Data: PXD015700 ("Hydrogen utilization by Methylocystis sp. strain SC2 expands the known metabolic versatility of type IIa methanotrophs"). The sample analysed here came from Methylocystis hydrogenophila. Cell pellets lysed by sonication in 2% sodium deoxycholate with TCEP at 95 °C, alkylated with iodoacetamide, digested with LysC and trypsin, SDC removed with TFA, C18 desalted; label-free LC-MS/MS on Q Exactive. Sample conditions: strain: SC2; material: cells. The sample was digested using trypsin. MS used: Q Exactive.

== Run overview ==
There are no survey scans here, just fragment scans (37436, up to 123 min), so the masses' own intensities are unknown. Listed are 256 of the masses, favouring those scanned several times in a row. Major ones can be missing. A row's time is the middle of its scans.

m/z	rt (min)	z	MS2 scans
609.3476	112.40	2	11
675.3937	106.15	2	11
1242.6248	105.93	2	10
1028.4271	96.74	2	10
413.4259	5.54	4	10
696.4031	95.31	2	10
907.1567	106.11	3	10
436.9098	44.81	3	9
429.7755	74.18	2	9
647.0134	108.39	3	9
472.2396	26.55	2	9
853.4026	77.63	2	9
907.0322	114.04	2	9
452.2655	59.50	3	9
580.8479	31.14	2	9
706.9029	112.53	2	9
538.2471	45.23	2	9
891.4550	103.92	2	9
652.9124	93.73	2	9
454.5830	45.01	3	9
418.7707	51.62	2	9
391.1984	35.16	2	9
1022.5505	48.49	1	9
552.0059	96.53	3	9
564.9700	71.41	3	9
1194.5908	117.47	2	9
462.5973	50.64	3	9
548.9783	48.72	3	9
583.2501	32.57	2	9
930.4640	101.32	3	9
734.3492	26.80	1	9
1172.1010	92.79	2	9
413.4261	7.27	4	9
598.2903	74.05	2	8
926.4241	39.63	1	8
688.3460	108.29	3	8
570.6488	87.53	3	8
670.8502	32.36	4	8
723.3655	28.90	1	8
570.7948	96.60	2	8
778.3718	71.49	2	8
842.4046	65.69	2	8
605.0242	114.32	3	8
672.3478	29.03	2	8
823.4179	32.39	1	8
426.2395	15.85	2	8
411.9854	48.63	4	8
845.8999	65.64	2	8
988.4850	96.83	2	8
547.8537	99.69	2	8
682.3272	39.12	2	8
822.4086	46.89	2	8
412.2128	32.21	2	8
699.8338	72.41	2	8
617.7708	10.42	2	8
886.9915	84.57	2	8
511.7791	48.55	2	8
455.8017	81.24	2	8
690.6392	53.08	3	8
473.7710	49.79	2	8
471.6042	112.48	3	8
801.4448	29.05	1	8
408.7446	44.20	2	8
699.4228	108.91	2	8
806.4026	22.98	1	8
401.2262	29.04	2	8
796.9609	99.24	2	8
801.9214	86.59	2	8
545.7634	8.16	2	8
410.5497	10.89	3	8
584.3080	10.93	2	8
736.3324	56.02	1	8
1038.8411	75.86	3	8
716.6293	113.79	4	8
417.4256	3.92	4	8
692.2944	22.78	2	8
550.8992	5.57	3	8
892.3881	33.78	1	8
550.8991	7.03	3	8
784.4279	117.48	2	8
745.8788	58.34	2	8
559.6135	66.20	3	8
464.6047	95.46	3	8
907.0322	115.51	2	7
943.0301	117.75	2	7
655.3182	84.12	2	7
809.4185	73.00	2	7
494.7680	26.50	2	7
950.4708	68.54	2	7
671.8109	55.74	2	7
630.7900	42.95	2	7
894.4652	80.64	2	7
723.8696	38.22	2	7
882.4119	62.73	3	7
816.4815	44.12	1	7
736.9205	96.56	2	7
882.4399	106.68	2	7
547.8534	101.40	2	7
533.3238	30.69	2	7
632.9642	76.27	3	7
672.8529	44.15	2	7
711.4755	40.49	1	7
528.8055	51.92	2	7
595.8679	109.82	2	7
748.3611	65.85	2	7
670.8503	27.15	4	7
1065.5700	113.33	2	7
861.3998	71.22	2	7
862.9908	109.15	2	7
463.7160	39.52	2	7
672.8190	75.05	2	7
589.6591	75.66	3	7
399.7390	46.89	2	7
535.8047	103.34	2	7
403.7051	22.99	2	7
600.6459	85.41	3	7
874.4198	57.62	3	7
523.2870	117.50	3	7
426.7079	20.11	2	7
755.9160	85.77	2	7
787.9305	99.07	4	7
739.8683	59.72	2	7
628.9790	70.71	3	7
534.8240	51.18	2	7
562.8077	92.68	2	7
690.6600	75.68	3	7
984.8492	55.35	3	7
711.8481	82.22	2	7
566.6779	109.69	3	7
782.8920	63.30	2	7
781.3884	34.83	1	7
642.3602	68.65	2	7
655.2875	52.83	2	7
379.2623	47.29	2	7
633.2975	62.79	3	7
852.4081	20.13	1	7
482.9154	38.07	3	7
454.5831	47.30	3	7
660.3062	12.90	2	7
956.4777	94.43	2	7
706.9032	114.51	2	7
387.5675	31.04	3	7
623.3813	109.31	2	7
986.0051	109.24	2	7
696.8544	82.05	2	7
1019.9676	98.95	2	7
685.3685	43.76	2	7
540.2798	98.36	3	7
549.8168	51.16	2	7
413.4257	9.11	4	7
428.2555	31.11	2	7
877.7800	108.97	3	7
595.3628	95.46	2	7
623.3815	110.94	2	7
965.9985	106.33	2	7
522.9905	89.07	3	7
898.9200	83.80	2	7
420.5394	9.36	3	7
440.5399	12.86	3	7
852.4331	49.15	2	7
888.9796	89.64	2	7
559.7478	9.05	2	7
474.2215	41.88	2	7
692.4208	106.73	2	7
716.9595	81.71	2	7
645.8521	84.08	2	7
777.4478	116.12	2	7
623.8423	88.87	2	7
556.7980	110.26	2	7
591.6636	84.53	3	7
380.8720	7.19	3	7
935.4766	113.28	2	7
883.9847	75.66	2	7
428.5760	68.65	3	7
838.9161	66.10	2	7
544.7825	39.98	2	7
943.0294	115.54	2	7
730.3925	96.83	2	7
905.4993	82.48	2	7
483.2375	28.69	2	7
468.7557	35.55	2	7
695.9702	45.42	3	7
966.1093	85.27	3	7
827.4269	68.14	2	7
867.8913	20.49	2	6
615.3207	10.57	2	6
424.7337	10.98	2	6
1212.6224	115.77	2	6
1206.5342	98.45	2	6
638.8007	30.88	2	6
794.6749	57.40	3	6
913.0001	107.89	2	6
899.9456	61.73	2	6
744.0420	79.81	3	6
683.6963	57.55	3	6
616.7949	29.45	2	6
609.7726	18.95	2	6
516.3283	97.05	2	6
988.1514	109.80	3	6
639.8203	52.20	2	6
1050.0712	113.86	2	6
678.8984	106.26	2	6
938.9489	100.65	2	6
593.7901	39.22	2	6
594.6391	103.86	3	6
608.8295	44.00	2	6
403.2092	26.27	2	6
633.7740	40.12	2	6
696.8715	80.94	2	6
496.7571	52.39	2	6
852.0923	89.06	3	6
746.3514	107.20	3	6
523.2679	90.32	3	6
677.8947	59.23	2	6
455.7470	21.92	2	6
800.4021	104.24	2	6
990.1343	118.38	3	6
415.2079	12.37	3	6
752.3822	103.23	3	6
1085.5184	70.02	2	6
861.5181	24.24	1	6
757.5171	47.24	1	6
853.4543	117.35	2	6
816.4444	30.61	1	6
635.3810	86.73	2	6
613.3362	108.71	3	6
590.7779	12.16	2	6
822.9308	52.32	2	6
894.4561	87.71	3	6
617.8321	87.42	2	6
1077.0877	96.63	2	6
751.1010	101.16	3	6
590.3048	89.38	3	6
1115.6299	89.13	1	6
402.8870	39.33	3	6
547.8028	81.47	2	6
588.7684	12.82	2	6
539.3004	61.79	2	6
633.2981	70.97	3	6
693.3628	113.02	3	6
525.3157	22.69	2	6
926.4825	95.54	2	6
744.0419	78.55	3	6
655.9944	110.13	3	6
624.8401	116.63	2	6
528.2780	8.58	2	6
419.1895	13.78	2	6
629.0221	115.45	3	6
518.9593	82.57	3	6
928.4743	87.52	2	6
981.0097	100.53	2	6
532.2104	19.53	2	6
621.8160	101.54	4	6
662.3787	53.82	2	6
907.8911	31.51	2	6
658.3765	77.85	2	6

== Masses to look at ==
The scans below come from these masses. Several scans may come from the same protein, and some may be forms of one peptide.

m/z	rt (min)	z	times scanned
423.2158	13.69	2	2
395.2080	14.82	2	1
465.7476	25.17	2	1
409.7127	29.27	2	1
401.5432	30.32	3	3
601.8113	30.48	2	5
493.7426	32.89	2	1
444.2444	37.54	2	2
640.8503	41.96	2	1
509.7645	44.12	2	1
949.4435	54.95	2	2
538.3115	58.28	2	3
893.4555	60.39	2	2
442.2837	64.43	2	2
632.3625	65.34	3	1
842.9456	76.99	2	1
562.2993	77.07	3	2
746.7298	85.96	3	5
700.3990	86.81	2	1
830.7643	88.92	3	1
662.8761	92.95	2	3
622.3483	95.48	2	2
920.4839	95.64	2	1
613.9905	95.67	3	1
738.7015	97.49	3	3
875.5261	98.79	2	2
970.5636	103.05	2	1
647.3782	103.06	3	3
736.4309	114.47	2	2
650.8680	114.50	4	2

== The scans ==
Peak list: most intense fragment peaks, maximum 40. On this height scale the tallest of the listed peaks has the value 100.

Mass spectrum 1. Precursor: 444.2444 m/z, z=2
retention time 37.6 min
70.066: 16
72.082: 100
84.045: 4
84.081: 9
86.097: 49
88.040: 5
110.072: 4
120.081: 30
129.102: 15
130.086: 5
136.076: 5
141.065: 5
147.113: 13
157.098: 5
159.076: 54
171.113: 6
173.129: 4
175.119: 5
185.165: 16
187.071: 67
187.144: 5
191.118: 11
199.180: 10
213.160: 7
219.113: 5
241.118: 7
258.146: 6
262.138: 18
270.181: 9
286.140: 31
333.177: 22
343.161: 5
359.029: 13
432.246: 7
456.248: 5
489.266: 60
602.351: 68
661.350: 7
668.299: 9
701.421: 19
Fragment annotation: 72.082 = imm(V), 84.045 = imm(E-H2O), 84.081 = imm(K-NH3), 86.097 = imm(L/I), 88.040 = imm(D), 129.102 = y1-H2O, 130.086 = y1-NH3, 147.113 = y1, 159.076 = a2, 171.113 = internal VA, 187.071 = b2, 258.146 = a3, 286.140 = b3, 602.351 = y6, 701.421 = y7
Best hit: ADVAAEIAK
Certainty: toss-up

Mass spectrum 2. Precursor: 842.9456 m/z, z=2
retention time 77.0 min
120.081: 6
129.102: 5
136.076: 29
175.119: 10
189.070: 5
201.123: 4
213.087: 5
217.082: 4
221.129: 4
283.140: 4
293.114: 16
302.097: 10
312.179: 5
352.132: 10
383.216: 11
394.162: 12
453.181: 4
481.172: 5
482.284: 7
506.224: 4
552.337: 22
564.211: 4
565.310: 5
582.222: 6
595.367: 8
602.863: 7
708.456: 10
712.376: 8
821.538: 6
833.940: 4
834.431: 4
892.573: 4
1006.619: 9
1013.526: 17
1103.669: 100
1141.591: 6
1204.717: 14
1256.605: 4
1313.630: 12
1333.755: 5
Fragment annotation: 136.076 = imm(Y), 175.119 = y1, 189.070 = b2, 283.140 = internal PGGA, 293.114 = internal YE, 312.179 = y2, 352.132 = b3, 383.216 = y3, 394.162 = internal YET, 453.181 = a4, 481.172 = b4, 482.284 = y4, 552.337 = y11^2, 564.211 = b5-H2O, 582.222 = b5, 595.367 = y5, 602.863 = y12^2, 708.456 = y6, 821.538 = y7, 833.940 = parent-H2O^2, 834.431 = parent-NH3^2, 892.573 = y8, 1006.619 = y10, 1103.669 = y11, 1204.717 = y12, 1333.755 = y13
Best hit: GMYETPGGAILLVAHR
Certainty: near certain
Source protein: Argininosuccinate synthase (argG, A0ABX6EJS6, Methylocystis rosea)

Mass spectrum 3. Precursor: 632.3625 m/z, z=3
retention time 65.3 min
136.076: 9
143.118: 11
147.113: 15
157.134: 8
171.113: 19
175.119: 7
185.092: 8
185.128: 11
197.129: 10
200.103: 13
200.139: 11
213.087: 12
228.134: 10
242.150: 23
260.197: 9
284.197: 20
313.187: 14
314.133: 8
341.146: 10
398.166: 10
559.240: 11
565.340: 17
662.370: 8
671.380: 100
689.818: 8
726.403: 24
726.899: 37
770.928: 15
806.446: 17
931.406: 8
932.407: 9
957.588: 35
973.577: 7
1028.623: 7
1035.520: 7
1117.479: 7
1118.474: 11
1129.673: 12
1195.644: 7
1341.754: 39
Fragment annotation: 136.076 = imm(Y), 143.118 = a2, 147.113 = y1, 157.134 = internal LA-CO, 171.113 = b2, 185.092 = internal PD-CO, 185.128 = internal LA, 200.103 = internal AQ, 213.087 = internal PD, 242.150 = internal GLA, 260.197 = y2, 284.197 = b3, 313.187 = internal GLAA, 314.133 = internal PDT, 341.146 = internal QPD, 565.340 = y10^2, 662.370 = y12-H2O^2, 671.380 = y12^2, 726.403 = y13-H2O^2, 726.899 = y13-NH3^2, 770.928 = y14^2, 806.446 = y15^2, 957.588 = y8, 1028.623 = y9, 1129.673 = y10, 1341.754 = y12
Best hit: LGLAAQPDTAPARPLYLK
Certainty: near certain
Source protein: tRNA (Adenosine(37)-N6)-threonylcarbamoyltransferase complex dimerization subunit type 1 TsaB (tsaB, A0ABX6EFV8, Methylocystis rosea)

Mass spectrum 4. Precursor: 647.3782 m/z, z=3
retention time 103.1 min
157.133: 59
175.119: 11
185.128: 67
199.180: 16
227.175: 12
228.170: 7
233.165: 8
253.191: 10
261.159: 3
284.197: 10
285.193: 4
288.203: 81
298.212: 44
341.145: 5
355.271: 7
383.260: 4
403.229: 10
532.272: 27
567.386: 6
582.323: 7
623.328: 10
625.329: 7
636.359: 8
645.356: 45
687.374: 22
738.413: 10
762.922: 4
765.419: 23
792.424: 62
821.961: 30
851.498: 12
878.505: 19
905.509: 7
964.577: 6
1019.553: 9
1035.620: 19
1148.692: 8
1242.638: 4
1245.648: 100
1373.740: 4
Fragment annotation: 157.133 = a2, 175.119 = y1, 185.128 = b2, 199.180 = internal LL-CO, 227.175 = internal LL, 228.170 = internal VK, 233.165 = internal IF-CO, 261.159 = internal IF, 284.197 = internal LLG, 285.193 = internal GVK, 288.203 = y2, 298.212 = b3, 341.145 = internal PEN, 403.229 = y3, 532.272 = y4, 567.386 = b6, 623.328 = y10^2, 645.356 = y5, 687.374 = y11^2, 765.419 = y13^2, 792.424 = y6, 821.961 = y14^2, 878.505 = y15^2, 905.509 = y7, 1019.553 = y8, 1035.620 = b10, 1148.692 = b11, 1245.648 = y10, 1373.740 = y11
Best hit: ALLLGVKPENIFIEDLR
Certainty: near certain
Source protein: Argininosuccinate synthase (argG, A0ABX6EJS6, Methylocystis rosea)

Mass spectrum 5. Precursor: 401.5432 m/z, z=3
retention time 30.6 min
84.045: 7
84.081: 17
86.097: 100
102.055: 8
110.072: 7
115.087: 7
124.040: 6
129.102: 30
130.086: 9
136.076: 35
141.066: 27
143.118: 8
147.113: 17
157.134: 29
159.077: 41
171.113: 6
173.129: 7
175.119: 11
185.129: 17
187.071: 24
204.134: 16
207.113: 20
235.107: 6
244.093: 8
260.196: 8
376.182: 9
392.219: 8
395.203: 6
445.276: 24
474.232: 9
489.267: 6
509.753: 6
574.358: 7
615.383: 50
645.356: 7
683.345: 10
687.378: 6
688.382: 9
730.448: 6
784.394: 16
Fragment annotation: 84.081 = imm(K-NH3), 86.097 = imm(L/I), 110.072 = imm(H), 129.102 = y1-H2O, 130.086 = y1-NH3, 136.076 = imm(Y), 141.066 = internal TG-H2O, 143.118 = internal IG-CO, 147.113 = y1, 157.134 = a2, 159.077 = internal TG, 171.113 = internal IG, 185.129 = b2, 204.134 = y2, 207.113 = internal AY-CO, 235.107 = internal AY, 376.182 = y4, 474.232 = y9^2, 489.267 = y5, 509.753 = y10^2, 683.345 = y7, 784.394 = y8
Best hit: LAAYTGHIGDGK
Certainty: near certain
Source protein: Nitrogen regulatory protein P-II (F7D13_02690, A0ABX6EL38, Methylocystis rosea)

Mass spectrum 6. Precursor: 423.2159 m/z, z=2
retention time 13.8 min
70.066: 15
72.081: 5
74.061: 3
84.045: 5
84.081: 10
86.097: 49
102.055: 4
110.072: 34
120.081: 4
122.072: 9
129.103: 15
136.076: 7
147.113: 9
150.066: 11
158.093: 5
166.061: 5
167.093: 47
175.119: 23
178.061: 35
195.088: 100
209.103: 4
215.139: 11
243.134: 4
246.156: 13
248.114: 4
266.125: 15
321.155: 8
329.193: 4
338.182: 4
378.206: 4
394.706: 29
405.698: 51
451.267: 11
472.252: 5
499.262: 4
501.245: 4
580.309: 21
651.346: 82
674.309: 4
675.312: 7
Fragment annotation: 84.045 = imm(E-H2O), 86.097 = imm(L/I), 102.055 = imm(E), 110.072 = imm(H), 136.076 = imm(Y), 158.093 = y1-NH3, 167.093 = a2, 175.119 = y1, 195.088 = b2, 209.103 = internal HA, 215.139 = internal EI-CO, 243.134 = internal EI, 248.114 = b3-H2O, 266.125 = b3, 321.155 = y2-NH3, 338.182 = y2, 394.706 = y6^2, 451.267 = y3, 580.309 = y4, 651.346 = y5
Best hit: GHAEIYR
Certainty: near certain
Source protein: Nitrogen regulatory protein P-II (F7D13_02690, A0ABX6EL38, Methylocystis rosea)

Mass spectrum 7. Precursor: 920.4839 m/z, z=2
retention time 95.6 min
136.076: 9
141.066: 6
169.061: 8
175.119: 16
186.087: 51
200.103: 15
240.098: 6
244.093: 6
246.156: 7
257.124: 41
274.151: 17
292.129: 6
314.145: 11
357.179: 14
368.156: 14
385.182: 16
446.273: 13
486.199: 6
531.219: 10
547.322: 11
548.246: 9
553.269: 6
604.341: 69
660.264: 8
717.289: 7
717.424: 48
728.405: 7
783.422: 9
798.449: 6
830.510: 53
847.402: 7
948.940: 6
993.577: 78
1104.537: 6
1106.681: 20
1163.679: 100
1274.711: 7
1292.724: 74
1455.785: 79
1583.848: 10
Fragment annotation: 136.076 = imm(Y), 169.061 = b2-NH3, 175.119 = y1, 186.087 = b2, 200.103 = internal AQ, 240.098 = b3-NH3, 246.156 = y2, 257.124 = b3, 292.129 = internal QY, 314.145 = internal NAQ, 368.156 = b4-NH3, 385.182 = b4, 446.273 = y4, 531.219 = b5-NH3, 547.322 = y5, 548.246 = b5, 604.341 = y6, 660.264 = b6-NH3, 717.289 = b7-NH3, 717.424 = y7, 783.422 = y14-H2O^2, 830.510 = y8, 847.402 = b8, 993.577 = y9, 1163.679 = y11, 1274.711 = y12-H2O, 1292.724 = y12, 1455.785 = y13, 1583.848 = y14
Best hit: ANAQYEGLYLLGTSIAR
Certainty: near certain
Source protein: Argininosuccinate synthase (argG, A0ABX6EJS6, Methylocystis rosea)

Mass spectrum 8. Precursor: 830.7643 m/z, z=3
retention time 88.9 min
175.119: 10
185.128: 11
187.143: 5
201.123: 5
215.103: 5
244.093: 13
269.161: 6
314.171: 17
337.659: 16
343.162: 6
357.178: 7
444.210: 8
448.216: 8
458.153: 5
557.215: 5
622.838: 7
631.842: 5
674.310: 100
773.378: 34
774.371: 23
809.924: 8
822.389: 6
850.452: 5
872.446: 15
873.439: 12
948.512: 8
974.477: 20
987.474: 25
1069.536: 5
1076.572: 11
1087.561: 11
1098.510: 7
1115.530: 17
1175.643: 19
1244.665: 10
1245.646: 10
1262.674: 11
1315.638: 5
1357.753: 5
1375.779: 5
Fragment annotation: 175.119 = y1, 185.128 = b2, 201.123 = internal SI, 215.103 = internal DV, 244.093 = internal QD, 314.171 = b3, 337.659 = y6^2, 343.162 = internal QDV, 357.178 = internal IQD, 444.210 = internal SIQD, 448.216 = y4, 622.838 = b12-H2O^2, 631.842 = b12^2, 674.310 = y6, 773.378 = y7, 809.924 = b15^2, 850.452 = b16-H2O^2, 872.446 = y8, 948.512 = b9, 987.474 = y9, 1076.572 = b10, 1098.510 = y10-NH3, 1115.530 = y10, 1175.643 = b11, 1244.665 = b12-H2O, 1245.646 = b12-NH3, 1262.674 = b12, 1315.638 = y12, 1357.753 = b13-H2O
Best hit: LAEIGLDHVQVSIQDVVPESADR
Certainty: near certain
Source protein: PqqA peptide cyclase (pqqE, A0A3G8M614, Methylocystis rosea)

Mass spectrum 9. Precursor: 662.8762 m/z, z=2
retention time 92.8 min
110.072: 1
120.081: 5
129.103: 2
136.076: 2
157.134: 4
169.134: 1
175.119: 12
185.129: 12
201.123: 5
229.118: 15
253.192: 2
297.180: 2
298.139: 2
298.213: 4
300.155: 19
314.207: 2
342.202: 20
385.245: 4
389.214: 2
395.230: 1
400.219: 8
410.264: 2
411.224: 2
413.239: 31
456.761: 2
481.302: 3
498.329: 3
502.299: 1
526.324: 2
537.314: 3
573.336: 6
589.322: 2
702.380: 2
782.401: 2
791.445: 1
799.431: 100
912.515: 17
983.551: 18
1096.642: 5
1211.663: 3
Fragment annotation: 157.134 = internal IA-CO, 175.119 = y1, 185.129 = internal IA, 201.123 = a2, 229.118 = b2, 298.139 = internal PEA, 298.213 = internal IAL, 300.155 = internal DIA, 314.207 = a3, 342.202 = b3, 385.245 = a4, 389.214 = y3, 395.230 = b4-H2O, 400.219 = y7^2, 411.224 = internal ALPE, 413.239 = b4, 456.761 = y8^2, 498.329 = a5, 502.299 = y4, 526.324 = b5, 573.336 = y5, 702.380 = y6, 782.401 = y7-NH3, 799.431 = y7, 912.515 = y8, 983.551 = y9, 1096.642 = y10, 1211.663 = y11
Best hit: IDIALPEALVDR
Certainty: near certain
Source protein: Nitrogen regulatory protein P-II (F7D13_02690, A0ABX6EL38, Methylocystis rosea)

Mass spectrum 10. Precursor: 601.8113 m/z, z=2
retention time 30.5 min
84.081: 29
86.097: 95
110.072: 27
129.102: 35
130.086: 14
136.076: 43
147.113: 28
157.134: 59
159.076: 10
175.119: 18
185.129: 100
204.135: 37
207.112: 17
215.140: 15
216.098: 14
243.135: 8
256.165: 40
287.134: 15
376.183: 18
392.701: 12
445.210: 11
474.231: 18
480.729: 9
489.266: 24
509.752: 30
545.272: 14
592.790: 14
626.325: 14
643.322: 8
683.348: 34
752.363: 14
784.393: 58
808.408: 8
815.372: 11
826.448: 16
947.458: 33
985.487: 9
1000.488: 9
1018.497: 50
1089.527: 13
The same neutral mass as scan 5, in a different charge state and at about the same time. The peaks in common include that scan's y1, y2, y4, y5, y7, y8, y9^2 and y10^2.
Fragment annotation: 84.081 = imm(K-NH3), 86.097 = imm(L/I), 110.072 = imm(H), 129.102 = y1-H2O, 130.086 = y1-NH3, 136.076 = imm(Y), 147.113 = y1, 157.134 = a2, 159.076 = internal TG, 185.129 = b2, 204.135 = y2, 256.165 = b3, 376.183 = y4, 392.701 = y8^2, 474.231 = y9^2, 489.266 = y5, 509.752 = y10^2, 545.272 = y11^2, 626.325 = y6, 683.348 = y7, 784.393 = y8, 947.458 = y9, 1000.488 = y10-H2O, 1018.497 = y10, 1089.527 = y11
Best hit: LAAYTGHIGDGK
Certainty: near certain
Source protein: Nitrogen regulatory protein P-II (F7D13_02690, A0ABX6EL38, Methylocystis rosea)

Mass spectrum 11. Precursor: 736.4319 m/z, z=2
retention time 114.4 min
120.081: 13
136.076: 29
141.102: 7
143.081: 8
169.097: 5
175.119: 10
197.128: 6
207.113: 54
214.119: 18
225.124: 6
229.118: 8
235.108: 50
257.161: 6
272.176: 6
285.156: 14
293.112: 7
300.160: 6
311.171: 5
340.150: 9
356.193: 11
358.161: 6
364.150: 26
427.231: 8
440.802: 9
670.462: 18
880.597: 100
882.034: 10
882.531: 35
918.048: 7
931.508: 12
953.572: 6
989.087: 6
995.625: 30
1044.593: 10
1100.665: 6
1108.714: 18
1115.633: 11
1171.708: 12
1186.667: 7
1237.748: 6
Fragment annotation: 136.076 = imm(Y), 175.119 = y1, 207.113 = a2, 229.118 = internal LD, 235.108 = b2, 293.112 = internal YE, 340.150 = internal ELD-H2O, 358.161 = internal ELD, 364.150 = b3, 440.802 = y8^2, 670.462 = y6, 880.597 = y8, 995.625 = y9, 1108.714 = y10, 1237.748 = y11
Best hit: AYELDPIGLIVLR
Certainty: near certain
Source protein: PqqA peptide cyclase (pqqE, A0A3G8M614, Methylocystis rosea)

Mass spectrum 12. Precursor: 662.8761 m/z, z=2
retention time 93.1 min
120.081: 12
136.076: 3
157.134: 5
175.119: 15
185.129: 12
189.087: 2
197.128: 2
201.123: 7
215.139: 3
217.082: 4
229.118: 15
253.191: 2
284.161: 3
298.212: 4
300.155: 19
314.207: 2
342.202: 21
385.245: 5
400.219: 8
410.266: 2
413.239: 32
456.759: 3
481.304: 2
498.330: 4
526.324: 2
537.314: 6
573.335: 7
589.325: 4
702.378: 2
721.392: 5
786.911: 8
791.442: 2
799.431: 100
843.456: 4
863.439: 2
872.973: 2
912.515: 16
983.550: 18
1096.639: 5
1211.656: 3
Same precursor as scan 9 and at about the same time. The peaks in common include that scan's y6, y7, y7^2, y8, y8^2, y9, y10 and y11.
Fragment annotation: 157.134 = internal IA-CO, 175.119 = y1, 185.129 = internal IA, 201.123 = a2, 229.118 = b2, 298.212 = internal IAL, 300.155 = internal DIA, 314.207 = a3, 342.202 = b3, 385.245 = a4, 400.219 = y7^2, 413.239 = b4, 456.759 = y8^2, 498.330 = a5, 526.324 = b5, 573.335 = y5, 702.378 = y6, 799.431 = y7, 912.515 = y8, 983.550 = y9, 1096.639 = y10, 1211.656 = y11
Best hit: IDIALPEALVDR
Certainty: near certain
Source protein: Nitrogen regulatory protein P-II (F7D13_02690, A0ABX6EL38, Methylocystis rosea)

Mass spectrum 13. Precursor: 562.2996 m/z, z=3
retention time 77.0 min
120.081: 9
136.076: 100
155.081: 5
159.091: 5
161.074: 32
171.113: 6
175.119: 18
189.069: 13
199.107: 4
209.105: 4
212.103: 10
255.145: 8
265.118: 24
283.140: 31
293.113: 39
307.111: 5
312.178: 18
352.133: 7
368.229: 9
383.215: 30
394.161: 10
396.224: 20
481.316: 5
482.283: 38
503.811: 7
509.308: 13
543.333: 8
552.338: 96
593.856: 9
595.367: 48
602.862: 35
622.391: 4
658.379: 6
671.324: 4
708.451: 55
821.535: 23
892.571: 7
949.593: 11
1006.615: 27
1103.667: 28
The same neutral mass as scan 2, at another charge and at about the same time. The peaks in common include that scan's y5, y6, y7, y8, y10, y11, y11^2 and y12^2.
Fragment annotation: 136.076 = imm(Y), 155.081 = internal PG, 161.074 = a2, 171.113 = internal VA, 175.119 = y1, 189.069 = b2, 199.107 = internal TP, 209.105 = internal AH, 212.103 = internal PGG, 265.118 = internal YE-CO, 283.140 = internal PGGA, 293.113 = internal YE, 312.178 = y2, 352.133 = b3, 383.215 = y3, 394.161 = internal YET, 396.224 = internal PGGAI, 482.283 = y4, 503.811 = y10^2, 509.308 = internal PGGAIL, 552.338 = y11^2, 593.856 = y12-H2O^2, 595.367 = y5, 602.862 = y12^2, 658.379 = y13-H2O^2, 708.451 = y6, 821.535 = y7, 892.571 = y8, 949.593 = y9, 1006.615 = y10, 1103.667 = y11
Best hit: GMYETPGGAILLVAHR
Certainty: near certain
Source protein: Argininosuccinate synthase (argG, A0ABX6EJS6, Methylocystis rosea)

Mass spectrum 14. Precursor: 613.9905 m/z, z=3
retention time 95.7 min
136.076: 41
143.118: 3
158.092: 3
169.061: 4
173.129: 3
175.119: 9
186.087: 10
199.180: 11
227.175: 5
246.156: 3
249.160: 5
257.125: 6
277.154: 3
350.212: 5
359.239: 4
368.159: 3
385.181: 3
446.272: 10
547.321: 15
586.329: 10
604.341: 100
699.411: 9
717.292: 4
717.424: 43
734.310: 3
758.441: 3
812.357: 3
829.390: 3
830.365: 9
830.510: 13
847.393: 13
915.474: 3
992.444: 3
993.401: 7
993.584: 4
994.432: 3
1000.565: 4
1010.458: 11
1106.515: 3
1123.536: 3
The same neutral mass as scan 7, at another charge and at about the same time. The peaks in common include scan 7's b8, y1, y2, y4, y5, y6, y7 and y8.
Fragment annotation: 136.076 = imm(Y), 158.092 = a2, 169.061 = b2-NH3, 175.119 = y1, 186.087 = b2, 199.180 = internal LL-CO, 227.175 = internal LL, 246.156 = y2, 249.160 = internal LY-CO, 257.125 = b3, 277.154 = internal LY, 350.212 = y7-H2O^2, 359.239 = y3, 368.159 = b4-NH3, 385.181 = b4, 446.272 = y4, 547.321 = y5, 586.329 = y6-H2O, 604.341 = y6, 699.411 = y7-H2O, 717.424 = y7, 734.310 = b7, 829.390 = b8-H2O, 830.365 = b8-NH3, 830.510 = y8, 847.393 = b8, 992.444 = b9-H2O, 1010.458 = b9, 1106.515 = b10-NH3, 1123.536 = b10
Best hit: ANAQYEGLYLLGTSIAR
Certainty: near certain
Source protein: Argininosuccinate synthase (argG, A0ABX6EJS6, Methylocystis rosea)

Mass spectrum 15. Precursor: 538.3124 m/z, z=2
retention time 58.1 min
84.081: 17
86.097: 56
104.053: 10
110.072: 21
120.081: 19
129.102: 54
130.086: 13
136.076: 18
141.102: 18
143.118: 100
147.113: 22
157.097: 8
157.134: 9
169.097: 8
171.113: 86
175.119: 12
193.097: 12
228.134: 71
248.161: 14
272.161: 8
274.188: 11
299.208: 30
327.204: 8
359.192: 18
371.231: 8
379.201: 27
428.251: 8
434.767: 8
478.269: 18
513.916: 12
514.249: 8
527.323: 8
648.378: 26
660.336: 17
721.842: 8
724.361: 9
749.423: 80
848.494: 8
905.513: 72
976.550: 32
Fragment annotation: 84.081 = imm(K-NH3), 86.097 = imm(L/I), 104.053 = imm(M), 129.102 = y1-H2O, 130.086 = y1-NH3, 143.118 = a2, 147.113 = y1, 157.097 = internal GV, 171.113 = b2, 228.134 = b3, 248.161 = y2, 272.161 = internal TGL, 299.208 = a4, 327.204 = b4, 371.231 = internal VTGL, 379.201 = y3, 428.251 = b5, 478.269 = y4, 648.378 = y6, 749.423 = y7, 848.494 = y8, 905.513 = y9, 976.550 = y10
Best hit: VAGVTGLVMTK
Certainty: near certain
Source protein: Signal recognition particle receptor FtsY (ftsY, A0A3G8M0T4, Methylocystis rosea)

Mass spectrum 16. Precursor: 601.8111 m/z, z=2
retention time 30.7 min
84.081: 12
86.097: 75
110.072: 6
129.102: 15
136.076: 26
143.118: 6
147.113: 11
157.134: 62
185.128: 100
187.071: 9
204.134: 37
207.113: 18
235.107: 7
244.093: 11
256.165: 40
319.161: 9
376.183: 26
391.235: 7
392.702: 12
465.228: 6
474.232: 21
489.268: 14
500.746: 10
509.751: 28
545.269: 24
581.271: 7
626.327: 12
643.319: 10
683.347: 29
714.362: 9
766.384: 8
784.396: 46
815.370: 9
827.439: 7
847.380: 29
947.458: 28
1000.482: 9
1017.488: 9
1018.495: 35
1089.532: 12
Same neutral mass as scan 5, in a different charge state and at about the same time. Shared peaks include scan 5's y1, y2, y4, y5, y7, y8, y9^2 and y10^2.
Fragment annotation: 84.081 = imm(K-NH3), 86.097 = imm(L/I), 110.072 = imm(H), 129.102 = y1-H2O, 136.076 = imm(Y), 147.113 = y1, 157.134 = a2, 185.128 = b2, 204.134 = y2, 207.113 = internal AY-CO, 235.107 = internal AY, 256.165 = b3, 319.161 = y3, 376.183 = y4, 392.702 = y8^2, 465.228 = y9-H2O^2, 474.232 = y9^2, 489.268 = y5, 500.746 = y10-H2O^2, 509.751 = y10^2, 545.269 = y11^2, 626.327 = y6, 683.347 = y7, 714.362 = b7, 766.384 = y8-H2O, 784.396 = y8, 827.439 = b8, 947.458 = y9, 1000.482 = y10-H2O, 1018.495 = y10, 1089.532 = y11
Best hit: LAAYTGHIGDGK
Certainty: near certain
Source protein: Nitrogen regulatory protein P-II (F7D13_02690, A0ABX6EL38, Methylocystis rosea)

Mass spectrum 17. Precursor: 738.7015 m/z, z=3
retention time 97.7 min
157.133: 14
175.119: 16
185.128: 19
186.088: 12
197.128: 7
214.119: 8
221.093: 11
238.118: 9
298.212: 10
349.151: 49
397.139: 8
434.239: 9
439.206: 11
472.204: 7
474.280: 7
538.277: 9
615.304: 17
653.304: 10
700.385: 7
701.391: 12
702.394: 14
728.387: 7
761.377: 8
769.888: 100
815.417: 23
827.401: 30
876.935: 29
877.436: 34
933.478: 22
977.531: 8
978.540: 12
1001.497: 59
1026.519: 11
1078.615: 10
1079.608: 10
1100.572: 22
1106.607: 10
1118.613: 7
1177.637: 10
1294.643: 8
Fragment annotation: -
Best hit: no reliable match

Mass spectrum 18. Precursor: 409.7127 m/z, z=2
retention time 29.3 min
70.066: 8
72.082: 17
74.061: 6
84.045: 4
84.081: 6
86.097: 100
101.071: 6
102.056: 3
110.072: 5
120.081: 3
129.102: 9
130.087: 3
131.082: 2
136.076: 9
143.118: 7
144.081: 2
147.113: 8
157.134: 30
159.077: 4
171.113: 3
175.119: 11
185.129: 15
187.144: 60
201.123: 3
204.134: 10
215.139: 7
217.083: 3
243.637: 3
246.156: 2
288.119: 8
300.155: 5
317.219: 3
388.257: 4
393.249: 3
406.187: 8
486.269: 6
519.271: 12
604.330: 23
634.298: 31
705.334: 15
Fragment annotation: 86.097 = imm(L/I), 157.134 = a2, 175.119 = y1, 185.129 = b2, 246.156 = y2, 300.155 = b3, 406.187 = y3, 519.271 = y4, 634.298 = y5, 705.334 = y6
Best hit: LADLC[Carbamidomethyl]AR
Certainty: likely
Lower-ranked matches: IADLC[Carbamidomethyl]AR (long shot)
Source protein: PqqA peptide cyclase (pqqE, A0A3G8M614, Methylocystis rosea)

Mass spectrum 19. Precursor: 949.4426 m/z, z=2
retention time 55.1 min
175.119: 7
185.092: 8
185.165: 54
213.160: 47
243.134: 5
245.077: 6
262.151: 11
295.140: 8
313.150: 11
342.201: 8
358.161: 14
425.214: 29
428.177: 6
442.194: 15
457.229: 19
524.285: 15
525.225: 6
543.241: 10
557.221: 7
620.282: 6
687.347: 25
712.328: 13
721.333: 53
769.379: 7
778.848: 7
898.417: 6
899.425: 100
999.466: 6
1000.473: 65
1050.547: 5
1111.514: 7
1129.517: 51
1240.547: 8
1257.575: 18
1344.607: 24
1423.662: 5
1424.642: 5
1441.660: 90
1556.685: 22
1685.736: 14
Fragment annotation: 175.119 = y1, 185.165 = a2, 213.160 = b2, 243.134 = internal LE, 245.077 = internal ED, 262.151 = y2, 295.140 = internal PTN-H2O, 313.150 = internal PTN, 342.201 = b3, 358.161 = internal LED, 425.214 = y3, 428.177 = internal DPTN, 442.194 = internal PTNE, 457.229 = b4, 524.285 = y4, 543.241 = internal PTNET, 687.347 = y5, 712.328 = y12-H2O^2, 721.333 = y12^2, 769.379 = b7, 778.848 = y13^2, 898.417 = b8, 899.425 = y7, 999.466 = b9, 1000.473 = y8, 1111.514 = y9-H2O, 1129.517 = y9, 1344.607 = y11, 1423.662 = y12-H2O, 1424.642 = y12-NH3, 1441.660 = y12, 1556.685 = y13, 1685.736 = y14
Best hit: VLEDPTNETPDYVYSR
Certainty: near certain
Source protein: Argininosuccinate synthase (argG, A0ABX6EJS6, Methylocystis rosea)

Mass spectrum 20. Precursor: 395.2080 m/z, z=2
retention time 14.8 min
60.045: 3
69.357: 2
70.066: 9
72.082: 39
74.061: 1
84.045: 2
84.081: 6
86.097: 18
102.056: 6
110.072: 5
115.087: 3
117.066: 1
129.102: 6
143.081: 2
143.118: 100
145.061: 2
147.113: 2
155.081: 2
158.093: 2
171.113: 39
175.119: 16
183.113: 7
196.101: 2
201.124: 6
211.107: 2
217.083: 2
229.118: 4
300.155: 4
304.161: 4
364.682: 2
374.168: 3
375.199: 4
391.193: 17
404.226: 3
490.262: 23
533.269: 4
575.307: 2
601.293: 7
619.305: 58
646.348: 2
Fragment annotation: 60.045 = imm(S), 72.082 = imm(V), 84.045 = imm(E-H2O), 86.097 = imm(L/I), 102.056 = imm(E), 143.118 = a2, 158.093 = y1-NH3, 171.113 = b2, 175.119 = y1, 183.113 = internal SL-H2O, 201.124 = internal SL, 211.107 = internal VE-H2O, 229.118 = internal VE, 300.155 = b3, 490.262 = y4, 601.293 = y5-H2O, 619.305 = y5
Best hit: AVEDSLR
Certainty: likely
Source protein: UPF0276 protein EHO51_05575 (EHO51_05575, A0A3G8M2V3, Methylocystis rosea), if the peptide is right

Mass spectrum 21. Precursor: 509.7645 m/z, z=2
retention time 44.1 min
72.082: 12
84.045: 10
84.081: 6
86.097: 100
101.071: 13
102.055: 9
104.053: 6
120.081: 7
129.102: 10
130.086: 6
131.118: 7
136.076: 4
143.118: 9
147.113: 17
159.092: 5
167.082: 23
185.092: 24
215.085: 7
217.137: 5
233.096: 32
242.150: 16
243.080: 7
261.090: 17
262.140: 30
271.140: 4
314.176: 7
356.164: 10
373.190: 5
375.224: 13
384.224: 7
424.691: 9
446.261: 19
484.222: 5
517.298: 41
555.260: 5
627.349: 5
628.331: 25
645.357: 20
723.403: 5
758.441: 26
Fragment annotation: 84.045 = imm(E-H2O), 84.081 = imm(K-NH3), 86.097 = imm(L/I), 101.071 = imm(Q), 102.055 = a1, 104.053 = imm(M), 129.102 = y1-H2O, 130.086 = y1-NH3, 147.113 = y1, 233.096 = a2, 242.150 = internal LQ, 243.080 = b2-H2O, 261.090 = b2, 262.140 = y2, 271.140 = internal QAA, 314.176 = y6-H2O^2, 356.164 = b3-H2O, 373.190 = internal MLQ, 375.224 = y3, 384.224 = internal LQAA, 446.261 = y4, 484.222 = b4-H2O, 517.298 = y5, 555.260 = b5-H2O, 627.349 = y6-H2O, 628.331 = y6-NH3, 645.357 = y6, 758.441 = y7
Best hit: EMLQAAIDK
Certainty: near certain
Source protein: Argininosuccinate synthase (argG, A0ABX6EJS6, Methylocystis rosea)

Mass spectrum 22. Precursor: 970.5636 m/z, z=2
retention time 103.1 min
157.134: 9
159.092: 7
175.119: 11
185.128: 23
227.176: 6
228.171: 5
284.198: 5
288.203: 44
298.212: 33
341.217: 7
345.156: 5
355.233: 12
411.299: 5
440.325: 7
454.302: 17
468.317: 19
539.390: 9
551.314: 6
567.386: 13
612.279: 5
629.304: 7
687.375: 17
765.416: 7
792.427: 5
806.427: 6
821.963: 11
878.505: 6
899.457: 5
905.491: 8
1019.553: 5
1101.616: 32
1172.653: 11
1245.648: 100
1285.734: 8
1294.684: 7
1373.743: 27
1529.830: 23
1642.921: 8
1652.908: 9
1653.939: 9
The same neutral mass as scan 4, in a different charge state and at about the same time. Recurring here: that scan's y6, y8, y10, y11, y11^2, y13^2, y14^2 and y15^2.
Fragment annotation: 157.134 = a2, 175.119 = y1, 185.128 = b2, 227.176 = internal LL, 228.171 = internal VK, 284.198 = internal LLG, 288.203 = y2, 298.212 = b3, 411.299 = b4, 440.325 = a5, 468.317 = b5, 539.390 = a6, 567.386 = b6, 687.375 = y11^2, 765.416 = y13^2, 792.427 = y6, 821.963 = y14^2, 878.505 = y15^2, 1019.553 = y8, 1245.648 = y10, 1373.743 = y11, 1529.830 = y13, 1642.921 = y14
Best hit: ALLLGVKPENIFIEDLR
Certainty: near certain
Source protein: Argininosuccinate synthase (argG, A0ABX6EJS6, Methylocystis rosea)

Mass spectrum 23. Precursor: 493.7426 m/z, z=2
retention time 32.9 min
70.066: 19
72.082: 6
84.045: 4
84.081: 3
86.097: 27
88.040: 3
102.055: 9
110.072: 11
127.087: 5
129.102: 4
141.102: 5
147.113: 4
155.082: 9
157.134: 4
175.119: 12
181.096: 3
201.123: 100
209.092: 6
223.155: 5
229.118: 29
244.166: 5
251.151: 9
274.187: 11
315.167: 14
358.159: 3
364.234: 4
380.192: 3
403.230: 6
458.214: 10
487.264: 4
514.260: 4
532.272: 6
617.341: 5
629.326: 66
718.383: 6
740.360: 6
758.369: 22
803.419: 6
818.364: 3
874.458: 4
Fragment annotation: 70.066 = imm(P), 72.082 = imm(V), 84.045 = imm(E-H2O), 86.097 = imm(L/I), 88.040 = a1, 102.055 = imm(E), 175.119 = y1, 201.123 = a2, 229.118 = b2, 274.187 = y2, 315.167 = y5^2, 358.159 = b3, 403.230 = y3, 514.260 = y4-H2O, 532.272 = y4, 629.326 = y5, 740.360 = y6-H2O, 758.369 = y6
Best hit: DIEPEEVR
Certainty: very likely
Source protein: Signal recognition particle receptor FtsY (ftsY, A0A3G8M0T4, Methylocystis rosea)

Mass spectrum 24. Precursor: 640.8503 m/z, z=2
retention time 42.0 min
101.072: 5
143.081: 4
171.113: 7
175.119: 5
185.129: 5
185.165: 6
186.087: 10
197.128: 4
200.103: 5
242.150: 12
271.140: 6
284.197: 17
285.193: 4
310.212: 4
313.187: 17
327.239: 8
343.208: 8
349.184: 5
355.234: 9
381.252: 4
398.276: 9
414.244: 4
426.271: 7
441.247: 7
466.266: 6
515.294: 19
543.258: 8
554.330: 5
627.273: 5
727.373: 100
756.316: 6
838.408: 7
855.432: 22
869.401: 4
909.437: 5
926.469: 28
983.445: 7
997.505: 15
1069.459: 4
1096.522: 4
Compared with scan 3, the neutral mass is about 614.38 Da lighter. Shared peaks include scan 3's b2 and b3. Shifted by that mass: scan 3's y8 to 343.208 (y3 here), y9 to 414.244 (y4 here), y10 to 515.294 (y5 here), y12 to 727.373 (y7 here).
Fragment annotation: 101.072 = imm(Q), 143.081 = internal AA, 171.113 = b2, 175.119 = y1, 185.129 = internal LA, 200.103 = internal AQ, 242.150 = internal GLA, 271.140 = internal AAQ, 284.197 = b3, 313.187 = internal GLAA, 327.239 = a4, 343.208 = y3, 355.234 = b4, 398.276 = a5, 414.244 = y4, 426.271 = b5, 515.294 = y5, 554.330 = b6, 727.373 = y7, 838.408 = y8-NH3, 855.432 = y8, 909.437 = y9-NH3, 926.469 = y9, 997.505 = y10
Best hit: LGLAAQPDTAPAR
Certainty: near certain
Source protein: tRNA (Adenosine(37)-N6)-threonylcarbamoyltransferase complex dimerization subunit type 1 TsaB (tsaB, A0ABX6EFV8, Methylocystis rosea)

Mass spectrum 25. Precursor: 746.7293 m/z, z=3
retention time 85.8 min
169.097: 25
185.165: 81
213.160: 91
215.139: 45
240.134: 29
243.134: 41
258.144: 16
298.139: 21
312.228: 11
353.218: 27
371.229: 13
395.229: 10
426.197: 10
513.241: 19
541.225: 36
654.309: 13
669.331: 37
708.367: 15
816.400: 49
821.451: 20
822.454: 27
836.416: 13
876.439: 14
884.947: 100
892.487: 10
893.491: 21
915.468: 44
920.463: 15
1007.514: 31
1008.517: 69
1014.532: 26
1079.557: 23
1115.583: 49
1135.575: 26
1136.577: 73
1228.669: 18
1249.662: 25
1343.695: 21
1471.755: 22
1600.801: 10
Fragment annotation: -
Best hit: no reliable match
A peptide near this m/z would explain some peaks: ELLGADALEQLYR (2+), giving 243.134 = b2, 708.367 = y5, 821.451 = y6, 892.487 = y7, 1007.514 = y8, 1135.575 = y10

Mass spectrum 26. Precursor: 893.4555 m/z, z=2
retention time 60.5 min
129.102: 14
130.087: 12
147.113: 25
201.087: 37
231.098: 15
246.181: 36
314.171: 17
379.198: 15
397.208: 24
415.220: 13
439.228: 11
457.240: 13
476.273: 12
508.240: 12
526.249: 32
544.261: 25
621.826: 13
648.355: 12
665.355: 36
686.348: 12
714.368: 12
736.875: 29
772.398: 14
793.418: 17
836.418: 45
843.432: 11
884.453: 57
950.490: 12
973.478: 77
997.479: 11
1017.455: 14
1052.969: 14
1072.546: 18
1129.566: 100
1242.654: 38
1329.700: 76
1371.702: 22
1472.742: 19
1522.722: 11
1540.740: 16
Fragment annotation: 129.102 = y1-H2O, 130.087 = y1-NH3, 147.113 = y1, 201.087 = b2, 231.098 = internal TE, 246.181 = y2, 314.171 = b3, 397.208 = b4-H2O, 415.220 = b4, 476.273 = y4, 526.249 = b5-H2O, 544.261 = b5, 621.826 = y12^2, 648.355 = y6, 686.348 = y13^2, 714.368 = b7, 736.875 = y14^2, 793.418 = y15^2, 836.418 = y8, 884.453 = parent-H2O^2, 950.490 = b9, 973.478 = y9, 1072.546 = y10, 1129.566 = y11, 1242.654 = y12, 1371.702 = y13, 1472.742 = y14, 1522.722 = b15-H2O, 1540.740 = b15
Best hit: EALTEIGVHGMTATEVK
Certainty: near certain
Source protein: Nitrogen regulatory protein P-II (F7D13_02690, A0ABX6EL38, Methylocystis rosea)

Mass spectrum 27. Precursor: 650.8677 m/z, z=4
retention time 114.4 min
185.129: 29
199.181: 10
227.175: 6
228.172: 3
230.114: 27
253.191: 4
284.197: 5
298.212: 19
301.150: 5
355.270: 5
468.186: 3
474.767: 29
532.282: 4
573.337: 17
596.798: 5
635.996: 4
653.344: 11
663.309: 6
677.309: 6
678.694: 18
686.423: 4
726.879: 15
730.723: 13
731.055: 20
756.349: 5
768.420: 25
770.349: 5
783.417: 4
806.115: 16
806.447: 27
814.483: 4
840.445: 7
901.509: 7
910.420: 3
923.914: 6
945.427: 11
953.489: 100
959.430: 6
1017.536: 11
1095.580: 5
Compared with scan 4, the neutral mass is about 660.33 Da heavier. Recurring here: scan 4's b2 and b3. Moved by the same mass, divided by the ion's charge: that scan's y10^2 to 953.489 (y15^2 here), y11^2 to 1017.536 (y16^2 here), y13^2 to 1095.580 (y18^2 here).
Fragment annotation: 185.129 = b2, 199.181 = internal LL-CO, 227.175 = internal LL, 228.172 = internal VK, 284.197 = internal LLG, 298.212 = b3, 474.767 = y7^2, 532.282 = y8^2, 596.798 = y9^2, 635.996 = y15^3, 653.344 = y10^2, 678.694 = y16^3, 726.879 = y11^2, 730.723 = y18^3, 731.055 = y18^3 iso1, 768.420 = y19^3, 783.417 = y12^2, 806.115 = y20^3, 806.447 = y20^3 iso1, 840.445 = y13^2, 953.489 = y15^2, 1017.536 = y16^2, 1095.580 = y18^2
Best hit: ALLLGVKPENIFIEDLREEFVR
Certainty: near certain
Source protein: Argininosuccinate synthase (argG, A0ABX6EJS6, Methylocystis rosea)

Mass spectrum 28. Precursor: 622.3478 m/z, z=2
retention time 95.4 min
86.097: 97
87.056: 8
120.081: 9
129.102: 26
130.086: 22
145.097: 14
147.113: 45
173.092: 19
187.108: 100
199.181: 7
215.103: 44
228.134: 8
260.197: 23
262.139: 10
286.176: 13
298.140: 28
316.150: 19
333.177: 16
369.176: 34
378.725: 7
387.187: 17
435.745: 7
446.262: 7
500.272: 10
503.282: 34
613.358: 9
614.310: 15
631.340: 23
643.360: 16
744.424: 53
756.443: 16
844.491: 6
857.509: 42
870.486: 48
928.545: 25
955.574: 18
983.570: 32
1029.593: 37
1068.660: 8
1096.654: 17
Fragment annotation: 86.097 = imm(L/I), 129.102 = y1-H2O, 130.086 = y1-NH3, 145.097 = internal TA-CO, 147.113 = y1, 173.092 = internal TA, 187.108 = a2, 215.103 = b2, 262.139 = y2, 286.176 = internal TAL, 298.140 = b3-H2O, 316.150 = b3, 333.177 = y3, 369.176 = b4-H2O, 387.187 = b4, 446.262 = y4, 500.272 = b5, 503.282 = y5, 613.358 = b6, 614.310 = y6-NH3, 631.340 = y6, 744.424 = y7, 857.509 = y8, 928.545 = y9, 1029.593 = y10
Best hit: DVTALLQGLADK
Certainty: near certain
Source protein: PqqA peptide cyclase (pqqE, A0A3G8M614, Methylocystis rosea)

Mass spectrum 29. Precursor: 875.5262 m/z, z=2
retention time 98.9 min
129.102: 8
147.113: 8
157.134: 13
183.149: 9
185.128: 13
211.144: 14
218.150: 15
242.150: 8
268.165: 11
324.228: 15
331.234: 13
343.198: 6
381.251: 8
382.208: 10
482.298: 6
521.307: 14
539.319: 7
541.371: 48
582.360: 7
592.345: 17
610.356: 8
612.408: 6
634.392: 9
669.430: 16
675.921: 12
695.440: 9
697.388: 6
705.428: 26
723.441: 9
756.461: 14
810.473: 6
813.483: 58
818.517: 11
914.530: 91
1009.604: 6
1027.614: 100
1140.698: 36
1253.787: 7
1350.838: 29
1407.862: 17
Fragment annotation: 129.102 = y1-H2O, 147.113 = y1, 157.134 = a2, 183.149 = internal PL-CO, 185.128 = b2, 211.144 = internal PL, 218.150 = y2, 242.150 = b3, 268.165 = internal GPL, 324.228 = internal PLL, 331.234 = y3, 343.198 = b4, 381.251 = internal GPLL, 382.208 = b5-H2O, 541.371 = y5, 582.360 = a7, 592.345 = b7-H2O, 610.356 = b7, 612.408 = y6, 669.430 = y7, 675.921 = y14^2, 695.440 = a8, 705.428 = b8-H2O, 723.441 = b8, 756.461 = y8, 813.483 = y9, 818.517 = b9-H2O, 914.530 = y10, 1009.604 = y11-H2O, 1027.614 = y11, 1140.698 = y12, 1253.787 = y13, 1350.838 = y14, 1407.862 = y15
Best hit: ALGTGPLLLTGSGAPLLAK
Certainty: near certain
Source protein: tRNA (Adenosine(37)-N6)-threonylcarbamoyltransferase complex dimerization subunit type 1 TsaB (tsaB, A0ABX6EFV8, Methylocystis rosea)

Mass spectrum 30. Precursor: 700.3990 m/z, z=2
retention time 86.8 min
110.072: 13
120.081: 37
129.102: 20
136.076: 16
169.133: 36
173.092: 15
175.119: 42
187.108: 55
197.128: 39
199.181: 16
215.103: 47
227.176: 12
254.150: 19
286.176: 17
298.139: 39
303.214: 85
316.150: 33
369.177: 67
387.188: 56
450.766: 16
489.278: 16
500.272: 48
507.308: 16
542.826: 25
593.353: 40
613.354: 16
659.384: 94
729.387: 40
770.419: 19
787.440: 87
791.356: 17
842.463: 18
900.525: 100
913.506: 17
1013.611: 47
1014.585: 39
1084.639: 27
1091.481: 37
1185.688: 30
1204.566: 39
Relative to scan 28, this peptide measures about 156.10 Da heavier. The peaks in common include that scan's b2, b3, b4, b5 and b6. Moved by the same mass: that scan's y1 to 303.214 (y2 here), y3 to 489.278 (y4 here), y5 to 659.384 (y6 here), y6 to 787.440 (y7 here), y7 to 900.525 (y8 here).
Fragment annotation: 173.092 = internal TA, 175.119 = y1, 187.108 = a2, 199.181 = internal LL-CO, 215.103 = b2, 227.176 = internal LL, 286.176 = internal TAL, 298.139 = b3-H2O, 303.214 = y2, 316.150 = b3, 369.177 = b4-H2O, 387.188 = b4, 450.766 = y8^2, 489.278 = y4, 500.272 = b5, 507.308 = y9^2, 542.826 = y10^2, 593.353 = y11^2, 613.354 = b6, 659.384 = y6, 770.419 = y7-NH3, 787.440 = y7, 900.525 = y8, 1013.611 = y9, 1084.639 = y10, 1185.688 = y11
Best hit: DVTALLQGLADKR
Certainty: near certain
Source protein: PqqA peptide cyclase (pqqE, A0A3G8M614, Methylocystis rosea)

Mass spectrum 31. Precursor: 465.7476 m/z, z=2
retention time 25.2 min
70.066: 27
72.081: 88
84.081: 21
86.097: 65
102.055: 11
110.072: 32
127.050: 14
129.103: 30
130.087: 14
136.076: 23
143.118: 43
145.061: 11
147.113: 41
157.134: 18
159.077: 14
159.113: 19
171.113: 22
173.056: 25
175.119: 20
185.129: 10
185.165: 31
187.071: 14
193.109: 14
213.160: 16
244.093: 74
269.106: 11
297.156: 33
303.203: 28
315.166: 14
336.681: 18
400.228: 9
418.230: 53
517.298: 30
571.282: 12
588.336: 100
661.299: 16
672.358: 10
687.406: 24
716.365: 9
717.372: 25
Fragment annotation: 72.081 = imm(V), 84.081 = imm(K-NH3), 129.103 = y1-H2O, 130.087 = y1-NH3, 143.118 = internal AV-CO, 145.061 = a2, 147.113 = y1, 159.077 = internal DA-CO, 171.113 = internal AV, 173.056 = b2, 187.071 = internal DA, 244.093 = b3, 303.203 = y3, 418.230 = y4, 517.298 = y5, 588.336 = y6, 687.406 = y7
Best hit: GDAVAVDGVK
Certainty: near certain
Source protein: a variant or close relative of Argininosuccinate synthase (argG, A0ABX6EJS6, Methylocystis rosea)

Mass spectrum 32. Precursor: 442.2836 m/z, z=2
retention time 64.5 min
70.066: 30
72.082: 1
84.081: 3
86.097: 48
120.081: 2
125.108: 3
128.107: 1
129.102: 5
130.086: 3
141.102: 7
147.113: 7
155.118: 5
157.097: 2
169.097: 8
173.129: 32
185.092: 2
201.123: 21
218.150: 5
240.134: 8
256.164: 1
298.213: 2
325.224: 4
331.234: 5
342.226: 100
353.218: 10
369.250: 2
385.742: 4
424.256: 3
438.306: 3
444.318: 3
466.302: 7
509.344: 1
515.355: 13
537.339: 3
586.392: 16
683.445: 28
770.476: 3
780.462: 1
Fragment annotation: 70.066 = imm(P), 84.081 = imm(K-NH3), 86.097 = imm(L/I), 129.102 = y1-H2O, 130.086 = y1-NH3, 141.102 = internal PA-CO, 147.113 = y1, 157.097 = internal SP-CO, 169.097 = internal PA, 173.129 = a2, 185.092 = internal SP, 201.123 = b2, 218.150 = y2, 240.134 = internal PAA, 256.164 = internal AAL, 298.213 = internal ALL, 331.234 = y3, 342.226 = y7^2, 353.218 = internal PAAL, 369.250 = internal AALL, 385.742 = y8^2, 444.318 = y4, 466.302 = internal PAALL, 515.355 = y5, 537.339 = internal PAALLA, 586.392 = y6, 683.445 = y7, 770.476 = y8
Best hit: LSPAALLAK
Certainty: near certain
Source protein: Argininosuccinate synthase (argG, A0ABX6EJS6, Methylocystis rosea)

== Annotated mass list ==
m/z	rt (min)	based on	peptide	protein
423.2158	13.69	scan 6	GHAEIYR	Nitrogen regulatory protein P-II (A0ABX6EL38)
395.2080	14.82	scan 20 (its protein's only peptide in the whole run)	AVEDSLR (uncertain)	UPF0276 protein EHO51_05575 (A0A3G8M2V3), if the peptide is right (rests on one peptide)
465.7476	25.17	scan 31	GDAVAVDGVK	a variant or close relative of argG
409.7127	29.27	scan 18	LADLC[Carbamidomethyl]AR (I or L uncertain)	pqqE
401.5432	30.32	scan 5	LAAYTGHIGDGK	Nitrogen regulatory protein P-II (A0ABX6EL38)
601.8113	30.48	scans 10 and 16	LAAYTGHIGDGK	Nitrogen regulatory protein P-II (A0ABX6EL38)
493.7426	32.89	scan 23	DIEPEEVR	ftsY
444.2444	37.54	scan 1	ADVAAEIAK (only a guess)	-
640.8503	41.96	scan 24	LGLAAQPDTAPAR	tsaB
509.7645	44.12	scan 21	EMLQAAIDK	argG
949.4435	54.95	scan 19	VLEDPTNETPDYVYSR	argG
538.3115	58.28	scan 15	VAGVTGLVMTK	ftsY
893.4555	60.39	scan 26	EALTEIGVHGMTATEVK	Nitrogen regulatory protein P-II (A0ABX6EL38)
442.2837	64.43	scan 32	LSPAALLAK	argG
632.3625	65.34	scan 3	LGLAAQPDTAPARPLYLK	tsaB
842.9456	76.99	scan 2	GMYETPGGAILLVAHR	argG
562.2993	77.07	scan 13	GMYETPGGAILLVAHR	argG
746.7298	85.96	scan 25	not assigned	-
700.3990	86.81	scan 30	DVTALLQGLADKR	pqqE
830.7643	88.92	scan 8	LAEIGLDHVQVSIQDVVPESADR	pqqE
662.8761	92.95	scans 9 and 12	IDIALPEALVDR	Nitrogen regulatory protein P-II (A0ABX6EL38)
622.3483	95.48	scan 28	DVTALLQGLADK	pqqE
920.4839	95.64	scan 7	ANAQYEGLYLLGTSIAR	argG
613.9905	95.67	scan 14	ANAQYEGLYLLGTSIAR	argG
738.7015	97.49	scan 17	not assigned	-
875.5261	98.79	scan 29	ALGTGPLLLTGSGAPLLAK	tsaB
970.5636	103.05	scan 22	ALLLGVKPENIFIEDLR	argG
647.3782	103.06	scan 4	ALLLGVKPENIFIEDLR	argG
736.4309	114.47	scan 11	AYELDPIGLIVLR	pqqE
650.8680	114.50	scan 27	ALLLGVKPENIFIEDLREEFVR	argG

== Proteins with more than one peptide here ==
- Scans 2, 4, 7, 13, 14, 19, 21, 22, 27, 31 and 32: 8 peptides of Argininosuccinate synthase (argG, A0ABX6EJS6, Methylocystis rosea) or of its close relatives.
- Scans 3, 24 and 29: 3 peptides of tRNA (Adenosine(37)-N6)-threonylcarbamoyltransferase complex dimerization subunit type 1 TsaB (tsaB, A0ABX6EFV8, Methylocystis rosea). These scans cover residues 151-169 and 195-212 of its 246 residues.
- Scans 5, 6, 9, 10, 12, 16 and 26: 4 peptides of Nitrogen regulatory protein P-II (F7D13_02690, A0ABX6EL38, Methylocystis rosea). These scans cover residues 18-34, 41-47, 61-72 and 79-90 of its 112 residues.
- Scans 8, 11, 18, 28 and 30: 5 peptides of PqqA peptide cyclase (pqqE, A0A3G8M614, Methylocystis rosea). These scans cover residues 42-54, 62-68, 83-95 and 218-240 of its 490 residues.
- Scans 15 and 23: 2 peptides of Signal recognition particle receptor FtsY (ftsY, A0A3G8M0T4, Methylocystis rosea). These scans cover residues 111-118 and 288-298 of its 354 residues.